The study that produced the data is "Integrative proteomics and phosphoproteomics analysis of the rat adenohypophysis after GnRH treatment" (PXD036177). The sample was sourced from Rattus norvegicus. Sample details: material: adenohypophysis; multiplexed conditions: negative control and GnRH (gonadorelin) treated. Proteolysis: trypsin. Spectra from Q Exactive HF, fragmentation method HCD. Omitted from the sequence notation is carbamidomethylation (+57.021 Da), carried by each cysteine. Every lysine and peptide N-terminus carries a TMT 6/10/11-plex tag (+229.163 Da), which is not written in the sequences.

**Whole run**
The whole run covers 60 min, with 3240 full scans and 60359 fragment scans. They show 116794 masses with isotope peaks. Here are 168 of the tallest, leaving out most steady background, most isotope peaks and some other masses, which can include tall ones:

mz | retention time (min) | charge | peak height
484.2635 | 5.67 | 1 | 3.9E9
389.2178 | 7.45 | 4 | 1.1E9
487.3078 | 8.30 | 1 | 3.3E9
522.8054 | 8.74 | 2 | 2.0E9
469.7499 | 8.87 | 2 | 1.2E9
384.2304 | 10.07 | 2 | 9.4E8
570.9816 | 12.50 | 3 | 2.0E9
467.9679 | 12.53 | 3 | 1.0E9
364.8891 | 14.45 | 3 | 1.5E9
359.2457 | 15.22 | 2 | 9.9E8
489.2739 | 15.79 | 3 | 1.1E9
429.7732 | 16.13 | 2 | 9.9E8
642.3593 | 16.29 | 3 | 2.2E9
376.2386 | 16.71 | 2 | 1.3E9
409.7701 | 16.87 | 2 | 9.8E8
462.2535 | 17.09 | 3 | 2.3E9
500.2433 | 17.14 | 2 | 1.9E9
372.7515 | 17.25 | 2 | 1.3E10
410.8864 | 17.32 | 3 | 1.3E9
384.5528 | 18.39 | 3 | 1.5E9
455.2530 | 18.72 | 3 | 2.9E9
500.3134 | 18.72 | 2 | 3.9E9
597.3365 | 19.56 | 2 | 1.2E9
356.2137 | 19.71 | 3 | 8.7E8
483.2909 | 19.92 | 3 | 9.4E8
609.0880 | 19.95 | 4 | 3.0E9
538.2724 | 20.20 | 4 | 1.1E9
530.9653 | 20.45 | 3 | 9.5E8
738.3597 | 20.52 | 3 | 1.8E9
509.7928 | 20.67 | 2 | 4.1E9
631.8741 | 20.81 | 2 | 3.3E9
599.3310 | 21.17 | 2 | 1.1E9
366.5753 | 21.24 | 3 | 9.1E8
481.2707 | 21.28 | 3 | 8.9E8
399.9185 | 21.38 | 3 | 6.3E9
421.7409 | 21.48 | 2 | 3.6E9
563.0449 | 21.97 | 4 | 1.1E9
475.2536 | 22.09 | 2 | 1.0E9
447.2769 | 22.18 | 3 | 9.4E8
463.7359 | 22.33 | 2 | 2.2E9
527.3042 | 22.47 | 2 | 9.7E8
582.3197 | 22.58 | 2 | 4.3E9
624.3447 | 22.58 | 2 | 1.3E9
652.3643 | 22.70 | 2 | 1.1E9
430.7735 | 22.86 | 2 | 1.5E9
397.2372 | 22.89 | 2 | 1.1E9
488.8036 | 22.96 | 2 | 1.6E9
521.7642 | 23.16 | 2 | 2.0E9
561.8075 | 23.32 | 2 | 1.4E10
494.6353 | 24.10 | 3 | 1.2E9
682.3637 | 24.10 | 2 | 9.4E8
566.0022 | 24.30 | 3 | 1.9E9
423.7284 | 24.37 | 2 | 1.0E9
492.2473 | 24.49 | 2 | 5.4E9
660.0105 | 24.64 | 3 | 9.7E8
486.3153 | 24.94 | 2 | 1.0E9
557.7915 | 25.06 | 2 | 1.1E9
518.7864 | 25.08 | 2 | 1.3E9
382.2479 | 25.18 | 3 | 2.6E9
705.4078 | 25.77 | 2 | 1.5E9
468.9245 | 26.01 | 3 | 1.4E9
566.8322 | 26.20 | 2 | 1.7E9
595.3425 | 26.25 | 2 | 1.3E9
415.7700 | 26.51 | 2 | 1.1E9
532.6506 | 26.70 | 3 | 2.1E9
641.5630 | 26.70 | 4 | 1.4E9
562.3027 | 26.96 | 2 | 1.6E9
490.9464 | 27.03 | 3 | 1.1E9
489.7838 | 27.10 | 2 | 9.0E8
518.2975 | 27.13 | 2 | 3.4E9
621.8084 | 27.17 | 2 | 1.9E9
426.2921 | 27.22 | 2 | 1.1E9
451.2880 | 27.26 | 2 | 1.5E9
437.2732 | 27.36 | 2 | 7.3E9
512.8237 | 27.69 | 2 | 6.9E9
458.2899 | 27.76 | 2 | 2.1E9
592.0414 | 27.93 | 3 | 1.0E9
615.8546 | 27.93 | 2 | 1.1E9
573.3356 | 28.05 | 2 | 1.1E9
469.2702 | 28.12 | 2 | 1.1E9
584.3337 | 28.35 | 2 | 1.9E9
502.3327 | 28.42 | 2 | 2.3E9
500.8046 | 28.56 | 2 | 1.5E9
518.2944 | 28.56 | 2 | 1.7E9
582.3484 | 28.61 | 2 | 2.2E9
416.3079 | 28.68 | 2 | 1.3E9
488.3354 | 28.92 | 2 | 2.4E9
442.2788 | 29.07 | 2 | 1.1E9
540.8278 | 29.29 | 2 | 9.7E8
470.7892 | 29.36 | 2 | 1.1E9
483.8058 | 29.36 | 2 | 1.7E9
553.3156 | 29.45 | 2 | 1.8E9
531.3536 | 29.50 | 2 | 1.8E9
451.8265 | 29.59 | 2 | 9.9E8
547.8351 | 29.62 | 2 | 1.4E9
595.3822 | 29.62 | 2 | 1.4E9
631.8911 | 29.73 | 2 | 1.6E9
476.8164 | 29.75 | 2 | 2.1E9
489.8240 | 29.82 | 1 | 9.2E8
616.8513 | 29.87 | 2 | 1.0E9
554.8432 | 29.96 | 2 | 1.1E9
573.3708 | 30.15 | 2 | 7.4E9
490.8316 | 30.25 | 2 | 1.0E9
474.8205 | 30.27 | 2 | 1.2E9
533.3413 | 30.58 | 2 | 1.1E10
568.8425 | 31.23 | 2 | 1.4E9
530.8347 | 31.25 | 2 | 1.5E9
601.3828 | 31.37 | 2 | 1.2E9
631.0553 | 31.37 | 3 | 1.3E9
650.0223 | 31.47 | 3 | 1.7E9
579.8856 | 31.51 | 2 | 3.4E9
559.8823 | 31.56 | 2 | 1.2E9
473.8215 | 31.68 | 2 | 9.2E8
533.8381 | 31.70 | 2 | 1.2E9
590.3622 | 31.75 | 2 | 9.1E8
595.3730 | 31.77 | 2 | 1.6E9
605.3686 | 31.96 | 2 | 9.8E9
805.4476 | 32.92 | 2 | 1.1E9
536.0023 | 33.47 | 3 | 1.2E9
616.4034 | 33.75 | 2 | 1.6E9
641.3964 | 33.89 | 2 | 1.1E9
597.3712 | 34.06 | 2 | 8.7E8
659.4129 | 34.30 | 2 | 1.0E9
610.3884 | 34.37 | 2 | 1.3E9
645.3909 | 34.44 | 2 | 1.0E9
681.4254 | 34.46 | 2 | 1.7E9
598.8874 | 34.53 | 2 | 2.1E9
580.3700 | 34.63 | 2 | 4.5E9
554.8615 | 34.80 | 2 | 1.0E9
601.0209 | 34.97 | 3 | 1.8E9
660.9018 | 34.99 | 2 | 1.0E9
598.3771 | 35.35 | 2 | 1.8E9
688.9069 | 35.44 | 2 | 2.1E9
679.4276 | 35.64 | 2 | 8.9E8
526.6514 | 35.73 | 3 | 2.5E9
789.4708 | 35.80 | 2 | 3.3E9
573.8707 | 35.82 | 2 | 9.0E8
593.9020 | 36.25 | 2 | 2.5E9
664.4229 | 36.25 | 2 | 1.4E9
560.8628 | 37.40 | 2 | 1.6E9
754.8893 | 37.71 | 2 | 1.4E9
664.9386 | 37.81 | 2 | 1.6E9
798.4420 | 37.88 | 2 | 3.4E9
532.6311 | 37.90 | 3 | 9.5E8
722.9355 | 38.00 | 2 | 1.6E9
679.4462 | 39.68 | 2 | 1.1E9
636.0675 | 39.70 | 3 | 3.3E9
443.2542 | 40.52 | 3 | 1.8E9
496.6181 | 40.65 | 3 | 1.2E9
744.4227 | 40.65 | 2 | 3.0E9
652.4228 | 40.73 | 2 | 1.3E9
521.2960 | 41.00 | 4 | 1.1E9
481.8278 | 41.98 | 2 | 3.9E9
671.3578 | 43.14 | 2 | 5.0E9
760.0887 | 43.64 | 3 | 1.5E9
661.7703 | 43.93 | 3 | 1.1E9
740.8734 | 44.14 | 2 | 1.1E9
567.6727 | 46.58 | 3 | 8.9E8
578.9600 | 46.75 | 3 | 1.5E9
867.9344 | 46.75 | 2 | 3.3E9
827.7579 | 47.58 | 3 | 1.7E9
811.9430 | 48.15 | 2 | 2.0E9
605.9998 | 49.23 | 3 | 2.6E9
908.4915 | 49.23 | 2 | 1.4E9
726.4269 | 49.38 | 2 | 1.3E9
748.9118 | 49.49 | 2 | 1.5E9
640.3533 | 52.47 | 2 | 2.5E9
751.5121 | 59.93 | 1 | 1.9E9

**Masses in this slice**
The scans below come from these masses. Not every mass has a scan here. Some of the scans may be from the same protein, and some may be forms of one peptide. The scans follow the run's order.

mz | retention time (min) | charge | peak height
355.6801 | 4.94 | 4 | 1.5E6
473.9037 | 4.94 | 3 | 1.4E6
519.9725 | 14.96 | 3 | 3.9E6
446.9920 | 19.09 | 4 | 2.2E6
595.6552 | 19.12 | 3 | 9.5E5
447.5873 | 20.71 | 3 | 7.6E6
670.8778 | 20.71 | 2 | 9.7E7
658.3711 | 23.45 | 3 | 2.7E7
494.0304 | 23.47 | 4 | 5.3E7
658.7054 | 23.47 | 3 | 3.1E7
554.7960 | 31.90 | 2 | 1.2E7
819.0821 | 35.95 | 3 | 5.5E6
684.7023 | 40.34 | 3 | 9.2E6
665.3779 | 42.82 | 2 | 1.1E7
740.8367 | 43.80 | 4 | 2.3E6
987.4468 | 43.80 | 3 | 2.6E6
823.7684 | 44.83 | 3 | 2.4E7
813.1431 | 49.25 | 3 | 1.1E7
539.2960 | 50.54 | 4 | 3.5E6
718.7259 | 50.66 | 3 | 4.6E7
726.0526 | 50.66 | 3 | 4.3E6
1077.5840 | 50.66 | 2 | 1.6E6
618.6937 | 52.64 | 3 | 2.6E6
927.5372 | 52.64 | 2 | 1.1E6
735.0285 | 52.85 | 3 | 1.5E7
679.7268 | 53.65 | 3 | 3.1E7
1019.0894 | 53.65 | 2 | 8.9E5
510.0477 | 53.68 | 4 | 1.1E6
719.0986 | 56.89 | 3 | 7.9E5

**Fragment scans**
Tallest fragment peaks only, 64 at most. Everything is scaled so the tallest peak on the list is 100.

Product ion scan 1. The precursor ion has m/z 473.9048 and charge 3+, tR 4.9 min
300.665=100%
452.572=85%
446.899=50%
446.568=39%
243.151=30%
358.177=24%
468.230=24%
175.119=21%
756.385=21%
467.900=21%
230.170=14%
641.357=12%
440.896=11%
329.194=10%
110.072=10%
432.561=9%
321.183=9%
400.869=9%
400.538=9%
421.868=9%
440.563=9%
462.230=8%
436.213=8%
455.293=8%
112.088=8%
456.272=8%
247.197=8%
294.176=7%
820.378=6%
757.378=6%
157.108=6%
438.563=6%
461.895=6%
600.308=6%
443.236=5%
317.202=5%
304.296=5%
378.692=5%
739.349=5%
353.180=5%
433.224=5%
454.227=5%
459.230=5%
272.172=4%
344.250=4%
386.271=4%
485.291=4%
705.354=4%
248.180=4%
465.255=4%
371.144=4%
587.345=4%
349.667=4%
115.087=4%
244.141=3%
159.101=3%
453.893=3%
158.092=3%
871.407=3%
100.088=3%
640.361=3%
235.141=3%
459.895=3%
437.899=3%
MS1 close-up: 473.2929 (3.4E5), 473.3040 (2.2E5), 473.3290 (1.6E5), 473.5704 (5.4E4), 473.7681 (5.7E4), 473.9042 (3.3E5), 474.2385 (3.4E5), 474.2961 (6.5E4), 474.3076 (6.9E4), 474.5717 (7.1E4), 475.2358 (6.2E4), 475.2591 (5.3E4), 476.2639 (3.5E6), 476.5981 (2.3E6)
Candidate: RGM(ox)DDDRGPR
Match confidence: 0.99
Protein: Eukaryotic translation initiation factor 3 subunit A (Eif3a, Q1JU68)
Matched peaks: 112.09 [immonium R-NH3]; 157.11 [y1-H2O]; 158.09 [y1-NH3]; 175.12 [y1]; 230.17 [whole tag]; 243.15 [y4²⁺]; 272.17 [y2]; 300.67 [y5²⁺]; 329.19 [y3]; 349.67 [y6-NH3²⁺]; 353.18 [b4²⁺]; 358.18 [y6²⁺]; 386.27 [b1]; 452.57 [precursor-CH4SO³⁺]; 467.90 [precursor-H2O³⁺]; 468.23 [precursor-NH3³⁺]; 485.29 [y4]; 641.36 [b4-CH4SO]; 705.35 [b4]; 756.39 [b5-CH4SO]; 820.38 [b5]; 871.41 [b6-CH4SO]

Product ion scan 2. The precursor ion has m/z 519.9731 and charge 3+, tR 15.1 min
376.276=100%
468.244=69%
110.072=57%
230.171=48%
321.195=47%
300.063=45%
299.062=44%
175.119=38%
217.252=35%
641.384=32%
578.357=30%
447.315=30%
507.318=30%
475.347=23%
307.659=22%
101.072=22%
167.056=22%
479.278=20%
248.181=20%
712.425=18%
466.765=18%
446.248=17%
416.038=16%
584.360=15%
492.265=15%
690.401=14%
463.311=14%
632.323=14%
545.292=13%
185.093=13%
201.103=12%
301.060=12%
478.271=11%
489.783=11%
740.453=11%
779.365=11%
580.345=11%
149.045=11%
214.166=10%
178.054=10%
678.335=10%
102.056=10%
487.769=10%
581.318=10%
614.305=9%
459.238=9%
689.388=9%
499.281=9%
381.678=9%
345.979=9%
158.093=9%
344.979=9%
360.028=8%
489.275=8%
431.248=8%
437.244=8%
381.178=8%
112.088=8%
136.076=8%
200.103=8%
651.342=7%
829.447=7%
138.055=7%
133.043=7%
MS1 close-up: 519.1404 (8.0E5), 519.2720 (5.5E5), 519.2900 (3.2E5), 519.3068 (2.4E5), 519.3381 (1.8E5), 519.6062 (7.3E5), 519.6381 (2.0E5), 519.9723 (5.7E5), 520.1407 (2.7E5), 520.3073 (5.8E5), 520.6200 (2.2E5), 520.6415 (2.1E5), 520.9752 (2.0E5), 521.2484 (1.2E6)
Candidate: no peptide assigned

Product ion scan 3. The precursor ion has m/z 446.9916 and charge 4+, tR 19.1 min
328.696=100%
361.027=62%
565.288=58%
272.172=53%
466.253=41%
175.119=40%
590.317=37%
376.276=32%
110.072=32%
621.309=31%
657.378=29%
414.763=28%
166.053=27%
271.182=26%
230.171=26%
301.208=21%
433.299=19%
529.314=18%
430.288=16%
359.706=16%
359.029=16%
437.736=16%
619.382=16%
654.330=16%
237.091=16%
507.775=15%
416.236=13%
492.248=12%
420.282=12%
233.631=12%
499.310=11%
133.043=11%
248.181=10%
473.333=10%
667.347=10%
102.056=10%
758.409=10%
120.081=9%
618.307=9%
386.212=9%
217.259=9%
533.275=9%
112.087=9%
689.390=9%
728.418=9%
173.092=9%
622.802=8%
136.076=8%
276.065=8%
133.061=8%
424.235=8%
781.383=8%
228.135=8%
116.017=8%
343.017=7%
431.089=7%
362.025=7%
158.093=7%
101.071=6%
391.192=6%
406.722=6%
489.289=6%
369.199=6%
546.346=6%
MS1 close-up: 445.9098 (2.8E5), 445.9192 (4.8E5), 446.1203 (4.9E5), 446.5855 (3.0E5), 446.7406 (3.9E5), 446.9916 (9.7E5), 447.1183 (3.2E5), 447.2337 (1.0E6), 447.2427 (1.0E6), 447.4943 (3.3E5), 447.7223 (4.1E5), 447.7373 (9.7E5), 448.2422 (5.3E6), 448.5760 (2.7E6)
Candidate: ESSLRPDDDRIPR
Match confidence: 0.99
Protein: Eukaryotic translation initiation factor 3 subunit A (Eif3a, Q1JU68)
Matched peaks: 102.06 [immonium E]; 112.09 [immonium R-NH3]; 158.09 [y1-NH3]; 175.12 [y1]; 230.17 [whole tag]; 271.18 [y4²⁺]; 272.17 [y2]; 328.70 [y5²⁺]; 386.21 [y6²⁺]; 492.25 [y8²⁺]; 507.78 [b7²⁺]; 533.28 [b3]; 565.29 [b8²⁺]; 622.80 [b9²⁺]

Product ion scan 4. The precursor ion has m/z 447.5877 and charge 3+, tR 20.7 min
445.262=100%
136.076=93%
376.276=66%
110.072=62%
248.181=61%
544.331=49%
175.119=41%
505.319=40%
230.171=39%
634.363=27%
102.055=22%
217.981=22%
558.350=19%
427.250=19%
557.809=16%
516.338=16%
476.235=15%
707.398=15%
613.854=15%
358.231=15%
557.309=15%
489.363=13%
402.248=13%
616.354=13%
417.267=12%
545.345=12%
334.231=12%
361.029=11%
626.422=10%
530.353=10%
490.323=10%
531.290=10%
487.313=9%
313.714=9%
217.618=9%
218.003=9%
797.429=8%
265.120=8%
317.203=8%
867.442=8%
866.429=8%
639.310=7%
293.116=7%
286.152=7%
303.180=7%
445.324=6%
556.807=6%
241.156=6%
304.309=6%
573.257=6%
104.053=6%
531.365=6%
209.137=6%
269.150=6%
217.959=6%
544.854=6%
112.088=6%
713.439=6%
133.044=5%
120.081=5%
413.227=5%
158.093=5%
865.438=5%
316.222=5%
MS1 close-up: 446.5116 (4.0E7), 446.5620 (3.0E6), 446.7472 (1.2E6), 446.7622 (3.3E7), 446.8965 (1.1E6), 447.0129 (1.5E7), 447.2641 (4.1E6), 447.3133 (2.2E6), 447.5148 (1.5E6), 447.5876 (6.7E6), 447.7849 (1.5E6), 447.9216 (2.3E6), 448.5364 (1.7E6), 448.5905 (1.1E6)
Candidate: QSVYEEK
Match confidence: 0.99
Protein: Eukaryotic translation initiation factor 3 subunit A (Eif3a, Q1JU68)
Matched peaks: 102.06 [immonium E]; 136.08 [immonium Y]; 230.17 [whole tag]; 265.12 [int. YE-CO]; 293.12 [int. YE]; 358.23 [b1]; 376.28 [y1]; 417.27 [a2]; 427.25 [b2-H2O]; 445.26 [b2]; 487.31 [y2-H2O]; 505.32 [y2]; 516.34 [a3]; 544.33 [b3]; 616.35 [y3-H2O]; 634.36 [y3]; 707.40 [b4]; 797.43 [y4]

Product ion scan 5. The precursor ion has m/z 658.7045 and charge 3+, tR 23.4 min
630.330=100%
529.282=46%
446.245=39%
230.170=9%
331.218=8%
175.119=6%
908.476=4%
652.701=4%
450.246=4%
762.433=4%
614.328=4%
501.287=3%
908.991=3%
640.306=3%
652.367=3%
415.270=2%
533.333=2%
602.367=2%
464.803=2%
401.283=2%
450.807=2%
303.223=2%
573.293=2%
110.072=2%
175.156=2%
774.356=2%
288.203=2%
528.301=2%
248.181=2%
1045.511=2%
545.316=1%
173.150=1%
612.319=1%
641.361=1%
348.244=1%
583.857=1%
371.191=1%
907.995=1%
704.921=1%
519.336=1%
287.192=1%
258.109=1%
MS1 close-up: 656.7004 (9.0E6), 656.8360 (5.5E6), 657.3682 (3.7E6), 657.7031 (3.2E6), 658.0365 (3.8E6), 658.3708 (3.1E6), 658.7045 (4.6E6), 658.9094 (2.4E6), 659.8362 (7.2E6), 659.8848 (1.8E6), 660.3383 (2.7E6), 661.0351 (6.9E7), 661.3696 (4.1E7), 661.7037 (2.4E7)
Candidate: KNQVHTLEDFQR picked at isotope +1
Match confidence: 0.80
Protein: 3-hydroxyacyl-CoA dehydrogenase type-2 (Hsd17b10, O70351), if the peptide is right
Matched peaks: 110.07 [immonium H]; 175.12 [y1]; 230.17 [whole tag]; 415.27 [b3²⁺]; 450.25 [y3]; 464.80 [b4²⁺]; 533.33 [b5²⁺]; 583.86 [b6²⁺]; 652.37 [precursor-H2O³⁺]; 652.70 [precursor-NH3³⁺]; 704.92 [b8²⁺]; 762.43 [b9²⁺]; 1045.51 [y8]

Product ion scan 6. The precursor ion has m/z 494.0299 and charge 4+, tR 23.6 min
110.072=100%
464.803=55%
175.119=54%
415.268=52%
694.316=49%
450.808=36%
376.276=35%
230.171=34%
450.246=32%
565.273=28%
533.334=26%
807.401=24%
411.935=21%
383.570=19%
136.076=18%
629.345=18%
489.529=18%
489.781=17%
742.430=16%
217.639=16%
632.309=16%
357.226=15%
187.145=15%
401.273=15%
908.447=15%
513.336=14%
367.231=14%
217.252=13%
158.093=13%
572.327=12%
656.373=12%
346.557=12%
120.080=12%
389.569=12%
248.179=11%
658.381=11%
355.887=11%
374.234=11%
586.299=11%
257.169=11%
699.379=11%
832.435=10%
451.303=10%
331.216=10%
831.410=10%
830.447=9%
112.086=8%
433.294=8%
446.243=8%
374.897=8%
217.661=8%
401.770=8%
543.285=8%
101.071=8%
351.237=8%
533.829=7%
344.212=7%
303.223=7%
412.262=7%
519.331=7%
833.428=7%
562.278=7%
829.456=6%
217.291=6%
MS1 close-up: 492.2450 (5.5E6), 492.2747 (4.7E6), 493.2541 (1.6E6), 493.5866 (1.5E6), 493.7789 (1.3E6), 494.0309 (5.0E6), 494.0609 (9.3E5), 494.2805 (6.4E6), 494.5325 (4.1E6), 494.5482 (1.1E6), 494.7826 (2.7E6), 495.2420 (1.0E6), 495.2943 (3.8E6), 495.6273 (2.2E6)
Candidate: KNQVHTLEDFQR
Match confidence: 0.99
Protein: 3-hydroxyacyl-CoA dehydrogenase type-2 (Hsd17b10, O70351)
Matched peaks: 101.07 [immonium Q]; 110.07 [immonium H]; 112.09 [immonium R-NH3]; 120.08 [immonium F]; 158.09 [y1-NH3]; 175.12 [y1]; 230.17 [whole tag]; 351.24 [b2²⁺]; 355.89 [b5³⁺]; 389.57 [b6³⁺]; 415.27 [b3²⁺]; 450.25 [y3]; 464.80 [b4²⁺]; 489.53 [precursor-H2O⁴⁺]; 489.78 [precursor-H2O⁴⁺ 13C]; 533.33 [b5²⁺]; 565.27 [y4]; 694.32 [y5]; 807.40 [y6]; 908.45 [y7]

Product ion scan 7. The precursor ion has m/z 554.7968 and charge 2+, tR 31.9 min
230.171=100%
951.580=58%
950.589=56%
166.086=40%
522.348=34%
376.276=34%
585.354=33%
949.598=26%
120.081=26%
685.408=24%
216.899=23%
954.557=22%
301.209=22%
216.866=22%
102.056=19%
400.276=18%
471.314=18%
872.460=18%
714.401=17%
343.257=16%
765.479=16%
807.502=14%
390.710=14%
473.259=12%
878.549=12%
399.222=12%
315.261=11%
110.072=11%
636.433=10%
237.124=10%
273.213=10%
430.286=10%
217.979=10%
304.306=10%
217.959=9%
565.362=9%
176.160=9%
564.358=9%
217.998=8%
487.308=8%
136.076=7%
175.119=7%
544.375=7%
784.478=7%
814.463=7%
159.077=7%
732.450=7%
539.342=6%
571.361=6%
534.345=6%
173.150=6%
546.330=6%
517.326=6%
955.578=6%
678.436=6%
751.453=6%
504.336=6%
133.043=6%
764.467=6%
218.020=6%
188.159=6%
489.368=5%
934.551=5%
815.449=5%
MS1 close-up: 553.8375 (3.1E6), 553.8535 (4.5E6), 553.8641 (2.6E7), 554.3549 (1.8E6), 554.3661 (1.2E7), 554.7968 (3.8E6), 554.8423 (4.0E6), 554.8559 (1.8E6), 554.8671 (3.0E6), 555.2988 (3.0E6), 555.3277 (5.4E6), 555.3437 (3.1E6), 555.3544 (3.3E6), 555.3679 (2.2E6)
Candidate: AVANETGAF
Match confidence: 0.99
Protein: Transitional endoplasmic reticulum ATPase (Vcp, P46462)
Matched peaks: 102.06 [immonium E]; 120.08 [immonium F]; 166.09 [y1]; 230.17 [whole tag]; 237.12 [y2]; 273.21 [a1]; 301.21 [b1]; 400.28 [b2]; 471.31 [b3]; 585.35 [b4]; 714.40 [b5]; 815.45 [b6]; 872.46 [b7]

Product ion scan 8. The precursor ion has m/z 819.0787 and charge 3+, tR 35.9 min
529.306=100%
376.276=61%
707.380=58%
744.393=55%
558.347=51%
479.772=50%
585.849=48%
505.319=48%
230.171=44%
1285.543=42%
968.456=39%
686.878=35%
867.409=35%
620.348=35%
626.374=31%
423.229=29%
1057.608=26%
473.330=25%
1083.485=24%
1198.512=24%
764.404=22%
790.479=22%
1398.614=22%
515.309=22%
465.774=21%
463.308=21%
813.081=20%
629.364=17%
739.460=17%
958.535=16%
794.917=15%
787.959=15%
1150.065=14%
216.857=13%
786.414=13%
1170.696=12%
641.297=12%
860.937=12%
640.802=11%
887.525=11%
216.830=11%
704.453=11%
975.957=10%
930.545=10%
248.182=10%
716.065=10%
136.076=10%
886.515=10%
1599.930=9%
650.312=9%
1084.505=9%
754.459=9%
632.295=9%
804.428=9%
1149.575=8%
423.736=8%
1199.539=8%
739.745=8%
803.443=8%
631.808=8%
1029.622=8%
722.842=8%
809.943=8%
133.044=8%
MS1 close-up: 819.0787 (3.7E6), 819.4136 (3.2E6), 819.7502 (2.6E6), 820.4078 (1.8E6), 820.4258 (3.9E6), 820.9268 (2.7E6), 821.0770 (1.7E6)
Candidate: REAVCIVLSDDTCSDEK
Match confidence: 0.99
Protein: Transitional endoplasmic reticulum ATPase (Vcp, P46462)
Matched peaks: 133.04 [immonium C(cam)]; 230.17 [whole tag]; 376.28 [y1]; 423.23 [b5²⁺]; 479.77 [b6²⁺]; 505.32 [y2]; 529.31 [b7²⁺]; 585.85 [b8²⁺]; 620.35 [y3]; 629.36 [b9²⁺]; 686.88 [b10²⁺]; 707.38 [y4]; 744.39 [b11²⁺]; 794.92 [b12²⁺]; 813.08 [precursor-H2O³⁺]; 867.41 [y5]; 930.55 [a6]; 958.54 [b6]; 968.46 [y6]; 975.96 [b15²⁺]; 1057.61 [b7]; 1083.49 [y7]; 1170.70 [b8]; 1198.51 [y8]; 1285.54 [y9]

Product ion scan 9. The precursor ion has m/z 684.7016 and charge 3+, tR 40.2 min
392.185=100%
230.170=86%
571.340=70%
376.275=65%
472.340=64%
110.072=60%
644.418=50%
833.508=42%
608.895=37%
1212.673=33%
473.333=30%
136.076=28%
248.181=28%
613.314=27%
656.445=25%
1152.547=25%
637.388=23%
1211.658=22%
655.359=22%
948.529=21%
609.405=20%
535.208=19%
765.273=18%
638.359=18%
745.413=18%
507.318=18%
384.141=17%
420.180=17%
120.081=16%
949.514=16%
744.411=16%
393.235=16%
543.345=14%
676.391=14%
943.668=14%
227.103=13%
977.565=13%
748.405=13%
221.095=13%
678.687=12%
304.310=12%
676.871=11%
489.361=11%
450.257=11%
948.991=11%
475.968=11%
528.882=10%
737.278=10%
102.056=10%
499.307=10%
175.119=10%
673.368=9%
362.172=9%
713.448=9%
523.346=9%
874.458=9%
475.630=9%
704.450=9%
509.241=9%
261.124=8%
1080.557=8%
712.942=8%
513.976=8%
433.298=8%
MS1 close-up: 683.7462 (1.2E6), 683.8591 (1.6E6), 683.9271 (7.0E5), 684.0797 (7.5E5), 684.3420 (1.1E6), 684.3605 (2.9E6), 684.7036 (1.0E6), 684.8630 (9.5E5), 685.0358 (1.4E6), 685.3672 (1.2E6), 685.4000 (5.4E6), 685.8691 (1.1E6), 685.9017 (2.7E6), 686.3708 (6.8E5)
Candidate: no reliable match

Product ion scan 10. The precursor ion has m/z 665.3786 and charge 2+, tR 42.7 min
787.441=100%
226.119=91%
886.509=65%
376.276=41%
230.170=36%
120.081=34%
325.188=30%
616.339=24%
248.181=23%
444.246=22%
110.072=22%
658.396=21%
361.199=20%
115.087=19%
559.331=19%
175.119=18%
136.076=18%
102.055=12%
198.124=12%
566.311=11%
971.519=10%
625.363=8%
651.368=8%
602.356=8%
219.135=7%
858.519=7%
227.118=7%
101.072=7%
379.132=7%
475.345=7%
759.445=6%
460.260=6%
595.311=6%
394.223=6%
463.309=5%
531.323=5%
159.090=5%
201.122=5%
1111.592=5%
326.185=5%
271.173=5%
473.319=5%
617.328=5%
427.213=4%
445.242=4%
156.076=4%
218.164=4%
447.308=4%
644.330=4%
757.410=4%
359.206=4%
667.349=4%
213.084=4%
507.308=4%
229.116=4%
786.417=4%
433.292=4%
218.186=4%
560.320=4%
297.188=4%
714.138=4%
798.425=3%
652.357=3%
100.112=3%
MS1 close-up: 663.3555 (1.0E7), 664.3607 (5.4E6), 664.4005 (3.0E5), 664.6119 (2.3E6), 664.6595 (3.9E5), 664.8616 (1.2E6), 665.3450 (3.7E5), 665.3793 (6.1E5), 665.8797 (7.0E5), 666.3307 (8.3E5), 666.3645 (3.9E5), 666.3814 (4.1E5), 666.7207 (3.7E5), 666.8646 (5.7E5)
Candidate: ETVVEVPQVT
Match confidence: 0.99
Protein: Transitional endoplasmic reticulum ATPase (Vcp, P46462)
Matched peaks: 101.07 [immonium Q]; 102.06 [y1-H2O]; 201.12 [y2-H2O]; 219.14 [y2]; 230.17 [whole tag]; 325.19 [int. VPQ]; 427.21 [y4-NH3]; 444.25 [y4]; 460.26 [b2]; 559.33 [b3]; 658.40 [b4]; 759.45 [a5]; 787.44 [b5]; 858.52 [a6]; 886.51 [b6]

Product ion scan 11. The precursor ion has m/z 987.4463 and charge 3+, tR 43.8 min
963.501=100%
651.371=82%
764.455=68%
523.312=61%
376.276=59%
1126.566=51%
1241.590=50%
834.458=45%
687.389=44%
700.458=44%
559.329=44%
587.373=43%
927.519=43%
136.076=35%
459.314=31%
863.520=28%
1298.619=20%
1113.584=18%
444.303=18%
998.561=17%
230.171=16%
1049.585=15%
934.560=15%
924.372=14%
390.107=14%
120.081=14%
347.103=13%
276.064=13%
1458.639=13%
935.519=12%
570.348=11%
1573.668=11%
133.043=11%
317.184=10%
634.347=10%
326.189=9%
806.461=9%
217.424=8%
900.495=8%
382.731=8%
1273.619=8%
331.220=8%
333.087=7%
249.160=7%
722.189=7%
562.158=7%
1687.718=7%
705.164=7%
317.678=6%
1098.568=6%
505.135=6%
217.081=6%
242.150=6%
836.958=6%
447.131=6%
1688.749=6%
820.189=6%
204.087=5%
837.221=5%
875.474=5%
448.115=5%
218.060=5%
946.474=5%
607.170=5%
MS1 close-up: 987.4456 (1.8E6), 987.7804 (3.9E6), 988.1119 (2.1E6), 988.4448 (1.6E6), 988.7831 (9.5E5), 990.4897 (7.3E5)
Candidate: TIDQFEYDGCDNCDAYLQM(ox)K
Match confidence: 0.99
Protein: SPT4 homolog, DSIF elongation factor subunit (Supt4h1, B5DEM7)
Matched peaks: 120.08 [immonium F]; 133.04 [immonium C(cam)]; 136.08 [immonium Y]; 218.06 [int. GC]; 230.17 [whole tag]; 242.15 [int. LQ]; 276.06 [int. CD]; 317.68 [y3-NH3²⁺]; 326.19 [y3²⁺]; 331.22 [b1]; 333.09 [int. DGC]; 347.10 [int. CDA]; 376.28 [y1]; 382.73 [y4²⁺]; 390.11 [int. CDN]; 444.30 [b2]; 447.13 [int. GCDN]; 448.12 [int. DGCD]; 459.31 [y2-CH4SO]; 505.14 [int. DNCD]; 523.31 [y2]; 559.33 [b3]; 587.37 [y3-CH4SO]; 634.35 [y3-NH3]; 651.37 [y3]; 687.39 [b4]; 700.46 [y4-CH4SO]; 764.46 [y4]; 806.46 [a5]; 834.46 [b5]; 863.52 [y5-CH4SO]; 927.52 [y5]; 934.56 [y6-CH4SO]; 946.47 [b6-NH3]; 963.50 [b6]; 998.56 [y6]; 1049.59 [y7-CH4SO]; 1098.57 [a7]; 1113.58 [y7]; 1126.57 [b7]; 1241.59 [b8]; 1273.62 [y8]; 1298.62 [b9]; 1458.64 [b10]; 1573.67 [b11]; 1687.72 [b12]

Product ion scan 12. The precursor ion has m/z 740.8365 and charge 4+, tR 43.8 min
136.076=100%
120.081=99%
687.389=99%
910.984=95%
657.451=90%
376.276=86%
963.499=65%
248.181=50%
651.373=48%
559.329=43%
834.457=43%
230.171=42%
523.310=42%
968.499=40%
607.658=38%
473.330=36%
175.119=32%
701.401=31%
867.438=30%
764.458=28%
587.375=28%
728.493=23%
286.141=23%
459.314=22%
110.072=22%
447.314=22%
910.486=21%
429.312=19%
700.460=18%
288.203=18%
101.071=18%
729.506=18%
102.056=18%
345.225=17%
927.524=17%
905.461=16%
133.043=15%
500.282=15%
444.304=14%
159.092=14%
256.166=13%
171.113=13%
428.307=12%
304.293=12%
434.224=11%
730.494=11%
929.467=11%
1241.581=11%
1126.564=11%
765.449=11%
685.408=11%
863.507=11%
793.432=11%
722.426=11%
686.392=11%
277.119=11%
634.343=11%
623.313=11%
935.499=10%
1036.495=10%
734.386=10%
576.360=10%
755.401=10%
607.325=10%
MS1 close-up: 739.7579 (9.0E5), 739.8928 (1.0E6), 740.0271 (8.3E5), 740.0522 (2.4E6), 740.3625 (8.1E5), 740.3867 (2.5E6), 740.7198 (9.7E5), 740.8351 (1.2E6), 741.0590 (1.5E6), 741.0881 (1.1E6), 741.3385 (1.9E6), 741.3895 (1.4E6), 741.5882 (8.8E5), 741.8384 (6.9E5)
The same neutral mass as scan 11, at another charge and at about the same time. Recurring here: that scan's b6, b7, b8, y1, y2, y3, y4 and y5.
Candidate: TIDQFEYDGCDNCDAYLQM(ox)K
Match confidence: 0.99
Protein: SPT4 homolog, DSIF elongation factor subunit (Supt4h1, B5DEM7)
Matched peaks: 101.07 [immonium Q]; 102.06 [immonium E]; 120.08 [immonium F]; 133.04 [immonium C(cam)]; 136.08 [immonium Y]; 230.17 [whole tag]; 277.12 [int. FE]; 376.28 [y1]; 444.30 [b2]; 459.31 [y2-CH4SO]; 523.31 [y2]; 559.33 [b3]; 587.38 [y3-CH4SO]; 634.34 [y3-NH3]; 651.37 [y3]; 687.39 [b4]; 700.46 [y4-CH4SO]; 764.46 [y4]; 834.46 [b5]; 910.49 [y5-NH3]; 927.52 [y5]; 935.50 [a6]; 963.50 [b6]; 1126.56 [b7]; 1241.58 [b8]

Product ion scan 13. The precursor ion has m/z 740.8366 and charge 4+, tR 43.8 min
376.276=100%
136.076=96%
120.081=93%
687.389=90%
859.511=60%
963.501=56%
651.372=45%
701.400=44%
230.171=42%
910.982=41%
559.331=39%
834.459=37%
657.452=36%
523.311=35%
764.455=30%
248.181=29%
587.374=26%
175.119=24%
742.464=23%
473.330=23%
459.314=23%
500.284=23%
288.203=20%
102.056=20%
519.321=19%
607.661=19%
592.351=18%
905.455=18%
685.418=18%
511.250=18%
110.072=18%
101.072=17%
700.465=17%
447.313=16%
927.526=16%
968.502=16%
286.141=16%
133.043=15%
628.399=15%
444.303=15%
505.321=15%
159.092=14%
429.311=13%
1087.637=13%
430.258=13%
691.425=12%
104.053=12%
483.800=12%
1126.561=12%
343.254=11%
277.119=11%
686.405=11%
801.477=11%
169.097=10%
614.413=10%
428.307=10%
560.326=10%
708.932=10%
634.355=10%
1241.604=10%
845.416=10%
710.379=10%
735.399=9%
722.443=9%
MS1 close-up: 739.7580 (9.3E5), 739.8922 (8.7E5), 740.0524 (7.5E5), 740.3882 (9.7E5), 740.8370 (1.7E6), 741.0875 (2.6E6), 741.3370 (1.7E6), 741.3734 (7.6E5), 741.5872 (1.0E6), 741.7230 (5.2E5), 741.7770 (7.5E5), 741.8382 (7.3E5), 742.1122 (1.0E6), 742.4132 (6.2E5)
Same neutral mass as scan 11, in a different charge state and at about the same time. Recurring here: that scan's b5, b6, b7, y1, y2, y3, y4 and y5.
Candidate: TIDQFEYDGCDNCDAYLQM(ox)K
Match confidence: 0.99
Protein: SPT4 homolog, DSIF elongation factor subunit (Supt4h1, B5DEM7)
Matched peaks: 101.07 [immonium Q]; 102.06 [immonium E]; 104.05 [immonium M]; 120.08 [immonium F]; 133.04 [immonium C(cam)]; 136.08 [immonium Y]; 230.17 [whole tag]; 277.12 [int. FE]; 376.28 [y1]; 444.30 [b2]; 459.31 [y2-CH4SO]; 523.31 [y2]; 559.33 [b3]; 587.37 [y3-CH4SO]; 651.37 [y3]; 687.39 [b4]; 764.46 [y4]; 834.46 [b5]; 927.53 [y5]; 963.50 [b6]; 1126.56 [b7]

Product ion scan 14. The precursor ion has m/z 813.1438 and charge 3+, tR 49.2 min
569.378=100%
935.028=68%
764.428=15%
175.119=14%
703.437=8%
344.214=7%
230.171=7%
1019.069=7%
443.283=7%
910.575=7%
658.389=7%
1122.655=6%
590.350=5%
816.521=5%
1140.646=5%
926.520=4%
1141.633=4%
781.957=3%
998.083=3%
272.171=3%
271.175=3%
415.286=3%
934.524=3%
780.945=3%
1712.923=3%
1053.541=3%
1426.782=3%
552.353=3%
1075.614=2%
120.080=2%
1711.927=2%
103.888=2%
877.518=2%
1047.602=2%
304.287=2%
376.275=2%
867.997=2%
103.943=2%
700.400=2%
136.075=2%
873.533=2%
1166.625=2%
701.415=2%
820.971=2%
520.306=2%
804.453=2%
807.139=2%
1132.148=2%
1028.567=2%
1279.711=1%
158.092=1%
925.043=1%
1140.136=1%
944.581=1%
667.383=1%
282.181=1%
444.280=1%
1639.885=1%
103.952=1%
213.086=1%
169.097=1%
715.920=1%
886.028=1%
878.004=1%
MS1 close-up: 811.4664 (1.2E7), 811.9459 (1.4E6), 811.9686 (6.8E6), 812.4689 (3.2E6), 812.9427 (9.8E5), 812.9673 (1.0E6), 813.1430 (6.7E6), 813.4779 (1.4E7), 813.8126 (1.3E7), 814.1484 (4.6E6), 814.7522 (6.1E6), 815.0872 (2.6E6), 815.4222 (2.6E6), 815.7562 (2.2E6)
Candidate: NVFIIGATNRPDIIDPAILR
Match confidence: 0.99
Protein: Transitional endoplasmic reticulum ATPase (Vcp, P46462)
Matched peaks: 120.08 [immonium F]; 158.09 [y1-NH3]; 169.10 [int. PA]; 175.12 [y1]; 213.09 [int. PD]; 230.17 [whole tag]; 271.18 [y2-NH3]; 282.18 [int. PAI]; 344.21 [b1]; 415.29 [a2]; 443.28 [b2]; 552.35 [y5-NH3]; 569.38 [y5]; 590.35 [b3]; 658.39 [b10²⁺]; 667.38 [y6-NH3]; 703.44 [b4]; 764.43 [b12²⁺]; 807.14 [precursor-H2O³⁺]; 816.52 [b5]; 820.97 [b13²⁺]; 868.00 [y16²⁺]; 873.53 [b6]; 877.52 [b14²⁺]; 910.58 [y8]; 926.52 [b15-NH3²⁺]; 935.03 [b15²⁺]; 944.58 [b7]; 998.08 [y18²⁺]; 1019.07 [b17²⁺]; 1047.60 [y19²⁺]; 1075.61 [b18²⁺]; 1122.66 [y10]; 1132.15 [b19²⁺]

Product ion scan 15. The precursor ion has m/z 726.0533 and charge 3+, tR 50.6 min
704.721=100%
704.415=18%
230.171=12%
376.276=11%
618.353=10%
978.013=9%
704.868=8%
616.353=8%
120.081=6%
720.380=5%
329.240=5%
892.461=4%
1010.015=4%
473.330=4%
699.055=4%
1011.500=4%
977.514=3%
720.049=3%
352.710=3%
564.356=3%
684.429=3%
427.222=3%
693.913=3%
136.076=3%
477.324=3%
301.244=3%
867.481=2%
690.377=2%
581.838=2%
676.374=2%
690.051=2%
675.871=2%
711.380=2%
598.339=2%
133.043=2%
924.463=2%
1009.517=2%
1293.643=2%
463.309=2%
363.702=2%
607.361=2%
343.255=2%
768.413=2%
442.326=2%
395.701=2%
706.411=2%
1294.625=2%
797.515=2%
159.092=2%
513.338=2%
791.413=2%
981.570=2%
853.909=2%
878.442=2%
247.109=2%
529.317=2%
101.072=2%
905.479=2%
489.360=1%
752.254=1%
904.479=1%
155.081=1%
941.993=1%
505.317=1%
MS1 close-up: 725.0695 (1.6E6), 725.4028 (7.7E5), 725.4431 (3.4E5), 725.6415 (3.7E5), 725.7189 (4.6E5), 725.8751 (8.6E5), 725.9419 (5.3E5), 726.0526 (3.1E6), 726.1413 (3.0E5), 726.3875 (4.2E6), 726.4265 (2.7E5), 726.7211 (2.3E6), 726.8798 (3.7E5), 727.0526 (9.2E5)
Candidate: VINQILTEMDGM(ox)STK + a sodium ion in place of a proton (+21.982 Da) (site open)
Match confidence: 0.40
Protein: Transitional endoplasmic reticulum ATPase (Vcp, P46462), if the peptide is right
Matched peaks: 101.07 [immonium Q]; 230.17 [whole tag]; 301.24 [a1]; 329.24 [b1]; 376.28 [y1]; 442.33 [b2]; 477.32 [y2]; 564.36 [y3]; 684.43 [b4]; 704.42 [y5-CH4SO]; 704.72 [precursor-CH4SO³⁺]; 711.38 [y4]; 720.05 [precursor-H2O³⁺]; 720.38 [precursor-NH3³⁺]; 768.41 [y5]; 797.52 [b5]; 892.46 [y14-CH4SO²⁺]; 924.46 [y14²⁺]

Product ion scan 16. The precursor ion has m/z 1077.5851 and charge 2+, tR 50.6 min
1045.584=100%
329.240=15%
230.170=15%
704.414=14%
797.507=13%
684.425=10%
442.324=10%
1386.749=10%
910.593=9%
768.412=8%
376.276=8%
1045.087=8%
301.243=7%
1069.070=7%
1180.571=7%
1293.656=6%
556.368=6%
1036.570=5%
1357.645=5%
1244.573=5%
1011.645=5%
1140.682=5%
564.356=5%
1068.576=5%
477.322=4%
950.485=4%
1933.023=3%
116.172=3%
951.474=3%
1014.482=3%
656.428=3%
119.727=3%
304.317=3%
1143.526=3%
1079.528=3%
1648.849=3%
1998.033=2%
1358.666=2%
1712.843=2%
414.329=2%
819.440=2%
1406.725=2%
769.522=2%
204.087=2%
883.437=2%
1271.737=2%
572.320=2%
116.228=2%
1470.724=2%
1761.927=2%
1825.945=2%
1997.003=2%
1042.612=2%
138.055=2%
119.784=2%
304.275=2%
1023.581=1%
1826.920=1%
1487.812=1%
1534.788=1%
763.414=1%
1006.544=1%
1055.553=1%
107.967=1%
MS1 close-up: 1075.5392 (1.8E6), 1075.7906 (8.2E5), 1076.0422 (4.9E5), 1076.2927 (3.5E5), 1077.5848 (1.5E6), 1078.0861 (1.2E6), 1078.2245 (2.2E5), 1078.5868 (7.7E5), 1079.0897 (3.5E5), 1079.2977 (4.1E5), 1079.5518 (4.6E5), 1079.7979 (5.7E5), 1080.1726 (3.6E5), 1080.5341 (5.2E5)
Candidate: VINQILTEMDGM(ox)STK
Match confidence: 0.99
Protein: Transitional endoplasmic reticulum ATPase (Vcp, P46462)
Matched peaks: 230.17 [whole tag]; 301.24 [a1]; 329.24 [b1]; 376.28 [y1]; 414.33 [a2]; 442.32 [b2]; 477.32 [y2]; 556.37 [b3]; 564.36 [y3]; 656.43 [a4]; 684.43 [b4]; 704.41 [y5-CH4SO]; 768.41 [y5]; 797.51 [b5]; 819.44 [y6-CH4SO]; 883.44 [y6]; 910.59 [b6]; 950.49 [y7-CH4SO]; 1011.65 [b7]; 1014.48 [y7]; 1045.58 [precursor-CH4SO²⁺]; 1068.58 [precursor-H2O²⁺]; 1069.07 [precursor-NH3²⁺]; 1079.53 [y8-CH4SO]; 1140.68 [b8]; 1143.53 [y8]; 1180.57 [y9-CH4SO]; 1244.57 [y9]; 1271.74 [b9]; 1293.66 [y10-CH4SO]; 1357.65 [y10]; 1386.75 [b10]; 1470.72 [y11]; 1648.85 [y13-CH4SO]; 1712.84 [y13]; 1761.93 [y14-CH4SO]; 1825.95 [y14]

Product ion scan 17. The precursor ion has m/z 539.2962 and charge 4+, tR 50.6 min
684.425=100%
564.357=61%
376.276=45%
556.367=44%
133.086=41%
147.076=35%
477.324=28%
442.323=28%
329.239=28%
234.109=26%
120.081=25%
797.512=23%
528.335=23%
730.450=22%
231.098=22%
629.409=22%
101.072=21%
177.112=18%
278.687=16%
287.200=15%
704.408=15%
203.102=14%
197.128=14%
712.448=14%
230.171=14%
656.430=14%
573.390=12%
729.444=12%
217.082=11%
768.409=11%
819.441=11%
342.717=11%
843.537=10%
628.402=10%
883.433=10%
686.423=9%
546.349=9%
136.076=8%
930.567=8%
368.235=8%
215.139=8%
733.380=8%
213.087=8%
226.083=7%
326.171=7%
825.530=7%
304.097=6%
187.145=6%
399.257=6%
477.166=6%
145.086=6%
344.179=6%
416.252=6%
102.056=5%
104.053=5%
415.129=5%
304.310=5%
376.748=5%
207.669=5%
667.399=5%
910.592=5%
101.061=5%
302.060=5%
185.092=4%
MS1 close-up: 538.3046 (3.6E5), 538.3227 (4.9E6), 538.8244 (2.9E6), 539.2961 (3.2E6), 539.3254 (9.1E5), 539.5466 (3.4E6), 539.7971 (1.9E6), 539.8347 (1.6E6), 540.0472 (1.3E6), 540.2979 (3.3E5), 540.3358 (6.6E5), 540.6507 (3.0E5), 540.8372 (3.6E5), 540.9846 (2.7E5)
Same neutral mass as scan 16, in a different charge state and at about the same time. Shared peaks include scan 16's b4, b5, b6, y1, y2, y3, y5 and y6.
Candidate: VINQILTEMDGM(ox)STK
Match confidence: 0.95
Competing matches: VINQILTEM(ox)DGMSTK [0.05]
Protein: Transitional endoplasmic reticulum ATPase (Vcp, P46462)
Matched peaks (top candidate): 101.07 [immonium Q]; 102.06 [immonium E]; 104.05 [immonium M]; 230.17 [whole tag]; 304.10 [int. MDG]; 326.17 [int. LTE-H2O]; 329.24 [b1]; 344.18 [int. LTE]; 376.28 [y1]; 442.32 [b2]; 477.17 [int. TEMD]; 477.32 [y2]; 546.35 [y3-H2O]; 556.37 [b3]; 564.36 [y3]; 656.43 [a4]; 667.40 [b4-NH3]; 684.43 [b4]; 768.41 [y5]; 797.51 [b5]; 819.44 [y6-CH4SO]; 883.43 [y6]; 910.59 [b6]

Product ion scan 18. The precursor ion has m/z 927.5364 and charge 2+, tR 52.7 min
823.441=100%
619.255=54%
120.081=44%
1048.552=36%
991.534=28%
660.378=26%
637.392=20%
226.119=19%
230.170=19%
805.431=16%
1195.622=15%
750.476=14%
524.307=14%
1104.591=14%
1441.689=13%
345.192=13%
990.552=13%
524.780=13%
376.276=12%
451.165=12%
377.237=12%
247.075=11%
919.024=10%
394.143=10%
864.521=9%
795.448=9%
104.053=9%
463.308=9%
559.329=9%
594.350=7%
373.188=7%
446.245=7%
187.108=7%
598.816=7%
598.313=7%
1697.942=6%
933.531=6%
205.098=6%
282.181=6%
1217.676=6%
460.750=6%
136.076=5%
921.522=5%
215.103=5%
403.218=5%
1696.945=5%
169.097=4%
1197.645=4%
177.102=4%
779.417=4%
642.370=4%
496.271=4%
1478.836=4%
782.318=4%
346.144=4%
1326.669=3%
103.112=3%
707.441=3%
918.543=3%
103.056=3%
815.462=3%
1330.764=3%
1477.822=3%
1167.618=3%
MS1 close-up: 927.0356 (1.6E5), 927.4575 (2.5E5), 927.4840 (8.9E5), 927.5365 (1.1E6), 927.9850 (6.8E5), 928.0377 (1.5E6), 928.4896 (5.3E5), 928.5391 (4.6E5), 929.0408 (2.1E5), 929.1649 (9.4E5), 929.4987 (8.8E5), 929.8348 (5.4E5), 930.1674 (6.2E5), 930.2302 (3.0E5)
Candidate: FFLINGPEIMSK
Match confidence: 0.99
Protein: Transitional endoplasmic reticulum ATPase (Vcp, P46462)
Matched peaks: 104.05 [immonium M]; 120.08 [immonium F]; 230.17 [whole tag]; 376.28 [y1]; 377.24 [b1]; 463.31 [y2]; 524.31 [b2]; 594.35 [y3]; 637.39 [b3]; 707.44 [y4]; 750.48 [b4]; 864.52 [b5]; 919.02 [precursor-NH3²⁺]; 933.53 [y6]; 990.55 [y7]; 1104.59 [y8]; 1217.68 [y9]; 1330.76 [y10]; 1477.82 [y11]; 1478.84 [y11 13C]

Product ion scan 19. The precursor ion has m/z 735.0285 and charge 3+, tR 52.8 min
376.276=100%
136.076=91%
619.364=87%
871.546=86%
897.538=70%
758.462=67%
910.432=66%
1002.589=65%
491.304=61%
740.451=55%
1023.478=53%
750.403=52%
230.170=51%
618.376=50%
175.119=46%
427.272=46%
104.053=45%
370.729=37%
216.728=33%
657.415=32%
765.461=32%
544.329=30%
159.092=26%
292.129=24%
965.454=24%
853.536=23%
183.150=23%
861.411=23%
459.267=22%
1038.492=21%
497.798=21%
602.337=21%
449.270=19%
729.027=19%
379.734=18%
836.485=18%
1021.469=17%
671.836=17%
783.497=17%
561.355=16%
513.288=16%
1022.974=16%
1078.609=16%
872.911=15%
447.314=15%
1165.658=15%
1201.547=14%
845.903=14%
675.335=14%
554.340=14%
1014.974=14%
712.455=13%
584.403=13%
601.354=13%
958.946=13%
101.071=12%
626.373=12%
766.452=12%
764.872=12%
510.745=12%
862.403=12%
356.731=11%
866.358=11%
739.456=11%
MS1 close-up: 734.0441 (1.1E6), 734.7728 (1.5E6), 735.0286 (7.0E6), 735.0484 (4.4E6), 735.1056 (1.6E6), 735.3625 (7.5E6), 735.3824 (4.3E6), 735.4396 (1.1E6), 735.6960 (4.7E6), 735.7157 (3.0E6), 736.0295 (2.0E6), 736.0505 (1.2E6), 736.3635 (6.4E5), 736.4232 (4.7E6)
Candidate: GPELLTM(ox)WFGESEANVR + a sodium ion in place of a proton (+21.982 Da) (site open)
Match confidence: 0.70
Competing matches: GPELLTMW(ox)FGESEANVR, carrying a sodium ion in place of a proton (+21.982 Da) at an undetermined site [0.05]
Protein: Transitional endoplasmic reticulum ATPase (Vcp, P46462), if the peptide is right
Matched peaks (top candidate): 104.05 [immonium M]; 159.09 [immonium W]; 175.12 [y1]; 230.17 [whole tag]; 459.27 [y4]; 513.29 [b3]; 626.37 [b4]; 729.03 [precursor-H2O³⁺]; 739.46 [b5]; 845.90 [y14²⁺]; 866.36 [y8-NH3]; 958.95 [y16²⁺]

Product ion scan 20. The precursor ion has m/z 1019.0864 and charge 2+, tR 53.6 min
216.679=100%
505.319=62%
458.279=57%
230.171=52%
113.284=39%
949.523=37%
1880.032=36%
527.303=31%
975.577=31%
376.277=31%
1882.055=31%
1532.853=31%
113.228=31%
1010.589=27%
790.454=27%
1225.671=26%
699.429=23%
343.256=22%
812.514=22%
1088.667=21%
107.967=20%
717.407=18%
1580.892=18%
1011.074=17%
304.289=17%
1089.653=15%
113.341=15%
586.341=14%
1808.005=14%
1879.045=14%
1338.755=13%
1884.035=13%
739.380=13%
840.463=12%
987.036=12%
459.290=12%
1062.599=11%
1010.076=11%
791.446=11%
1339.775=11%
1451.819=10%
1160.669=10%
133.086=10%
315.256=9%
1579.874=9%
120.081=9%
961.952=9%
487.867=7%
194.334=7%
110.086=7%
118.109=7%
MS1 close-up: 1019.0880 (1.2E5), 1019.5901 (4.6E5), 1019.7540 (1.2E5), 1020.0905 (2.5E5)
Candidate: LDQLIYIPLPDEK + a sodium ion in place of a proton (+21.982 Da) (site open)
Match confidence: 0.90
Protein: Transitional endoplasmic reticulum ATPase (Vcp, P46462)
Matched peaks: 230.17 [whole tag]; 315.26 [a1]; 343.26 [b1]; 376.28 [y1]; 458.28 [b2]; 505.32 [y2]; 586.34 [b3]; 699.43 [b4]; 717.41 [y10-H2O²⁺]; 739.38 [y4]; 790.45 [y11²⁺]; 812.51 [b5]; 949.52 [y6]; 975.58 [b6]; 1010.08 [precursor-H2O²⁺]; 1010.59 [precursor-NH3²⁺]; 1062.60 [y7]; 1088.67 [b7]; 1225.67 [y8]; 1338.76 [y9]; 1451.82 [y10]; 1532.85 [b11]; 1579.87 [y11]

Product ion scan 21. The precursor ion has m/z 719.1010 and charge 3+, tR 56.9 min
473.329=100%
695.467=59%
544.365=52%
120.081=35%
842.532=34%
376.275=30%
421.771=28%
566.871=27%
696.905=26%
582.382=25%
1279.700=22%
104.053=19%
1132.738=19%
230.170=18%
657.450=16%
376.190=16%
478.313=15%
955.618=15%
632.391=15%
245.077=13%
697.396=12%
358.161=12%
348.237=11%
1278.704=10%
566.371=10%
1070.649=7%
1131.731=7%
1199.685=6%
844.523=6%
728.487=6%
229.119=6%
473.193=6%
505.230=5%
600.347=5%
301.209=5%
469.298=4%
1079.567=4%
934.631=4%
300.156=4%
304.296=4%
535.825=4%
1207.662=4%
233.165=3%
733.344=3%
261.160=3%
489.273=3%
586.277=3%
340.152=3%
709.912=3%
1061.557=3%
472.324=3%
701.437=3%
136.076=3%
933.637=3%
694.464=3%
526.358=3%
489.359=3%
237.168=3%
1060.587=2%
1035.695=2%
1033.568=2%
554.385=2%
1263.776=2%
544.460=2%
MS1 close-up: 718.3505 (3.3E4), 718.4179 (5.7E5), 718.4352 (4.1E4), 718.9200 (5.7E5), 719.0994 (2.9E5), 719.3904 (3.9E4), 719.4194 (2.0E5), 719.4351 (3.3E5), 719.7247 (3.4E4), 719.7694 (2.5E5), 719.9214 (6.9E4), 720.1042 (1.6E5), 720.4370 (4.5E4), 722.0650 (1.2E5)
Candidate: APAIIFIDELDAIAPK
Match confidence: 0.99
Protein: Transitional endoplasmic reticulum ATPase (Vcp, P46462)
Matched peaks: 120.08 [immonium F]; 229.12 [int. ID]; 230.17 [whole tag]; 233.17 [int. IF-CO]; 237.17 [y2²⁺]; 245.08 [int. DE]; 261.16 [int. IF]; 300.16 [int. LDA]; 301.21 [b1]; 340.15 [int. IDE-H2O]; 358.16 [int. IDE]; 376.19 [int. FID]; 376.28 [y1]; 469.30 [b3]; 473.33 [y2]; 489.27 [int. IFID]; 505.23 [int. FIDE]; 526.36 [y3-H2O]; 544.37 [y3]; 554.39 [a4]; 582.38 [b4]; 657.45 [y4]; 695.47 [b5]; 728.49 [y5]; 842.53 [b6]; 955.62 [b7]; 1070.65 [b8]; 1199.69 [b9]

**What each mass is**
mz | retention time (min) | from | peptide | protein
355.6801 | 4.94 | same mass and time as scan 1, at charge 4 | RGM(ox)DDDRGPR | Eif3a
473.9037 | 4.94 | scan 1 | RGM(ox)DDDRGPR | Eif3a
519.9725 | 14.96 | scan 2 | no label | -
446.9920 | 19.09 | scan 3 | ESSLRPDDDRIPR | Eif3a
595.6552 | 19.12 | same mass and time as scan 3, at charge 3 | ESSLRPDDDRIPR | Eif3a
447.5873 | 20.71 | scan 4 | QSVYEEK | Eif3a
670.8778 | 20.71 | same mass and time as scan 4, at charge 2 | QSVYEEK | Eif3a
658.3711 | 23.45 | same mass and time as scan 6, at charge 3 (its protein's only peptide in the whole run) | KNQVHTLEDFQR | Hsd17b10 (rests on one peptide)
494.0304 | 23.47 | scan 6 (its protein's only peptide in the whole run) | KNQVHTLEDFQR | Hsd17b10 (rests on one peptide)
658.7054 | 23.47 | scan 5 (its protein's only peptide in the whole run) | KNQVHTLEDFQR picked at isotope +1 (uncertain) | Hsd17b10, if the peptide is right (rests on one peptide)
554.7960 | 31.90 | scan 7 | AVANETGAF | Vcp
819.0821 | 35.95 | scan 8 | REAVCIVLSDDTCSDEK | Vcp
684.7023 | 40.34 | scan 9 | no label | -
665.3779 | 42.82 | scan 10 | ETVVEVPQVT | Vcp
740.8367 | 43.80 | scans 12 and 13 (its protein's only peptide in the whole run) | TIDQFEYDGCDNCDAYLQM(ox)K | Supt4h1 (rests on one peptide)
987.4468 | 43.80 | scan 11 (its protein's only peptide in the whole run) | TIDQFEYDGCDNCDAYLQM(ox)K | Supt4h1 (rests on one peptide)
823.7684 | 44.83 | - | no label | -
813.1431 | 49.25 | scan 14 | NVFIIGATNRPDIIDPAILR | Vcp
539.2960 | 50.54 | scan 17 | VINQILTEMDGM(ox)STK (site uncertain) | Vcp
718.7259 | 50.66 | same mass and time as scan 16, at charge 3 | VINQILTEMDGM(ox)STK | Vcp
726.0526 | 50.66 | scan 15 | VINQILTEMDGM(ox)STK with a sodium ion in place of a proton (+21.982 Da) (unlocalised) (only a guess) | Vcp, if the peptide is right
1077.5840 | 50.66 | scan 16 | VINQILTEMDGM(ox)STK | Vcp
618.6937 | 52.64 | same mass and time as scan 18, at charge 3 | FFLINGPEIMSK | Vcp
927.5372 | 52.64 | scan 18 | FFLINGPEIMSK | Vcp
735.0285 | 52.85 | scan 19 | GPELLTM(ox)WFGESEANVR + a sodium ion in place of a proton (+21.982 Da) (site open) (uncertain) | Vcp, if the peptide is right
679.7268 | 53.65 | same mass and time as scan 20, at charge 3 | LDQLIYIPLPDEK plus a sodium ion in place of a proton (+21.982 Da), site not determined | Vcp
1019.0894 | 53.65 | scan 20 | LDQLIYIPLPDEK with a sodium ion in place of a proton (+21.982 Da); the site is not settled | Vcp
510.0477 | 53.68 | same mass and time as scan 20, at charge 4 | LDQLIYIPLPDEK with a sodium ion in place of a proton (+21.982 Da) (unlocalised) | Vcp
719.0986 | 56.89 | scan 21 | APAIIFIDELDAIAPK | Vcp

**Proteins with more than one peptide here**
- Scans 1, 3 and 4: 3 peptides of Eukaryotic translation initiation factor 3 subunit A (Eif3a, Q1JU68). These scans cover residues 769-775, 947-959 and 1050-1059 of its 1354 residues.
- Scans 7, 8, 10, 14, 16, 17, 18, 20 and 21: 8 peptides of Transitional endoplasmic reticulum ATPase (Vcp, P46462). These scans cover residues 65-81, 257-277, 297-312, 466-475, 600-614, 616-635 and 639-651 of its 806 residues. Scans 15 and 19 may belong here too.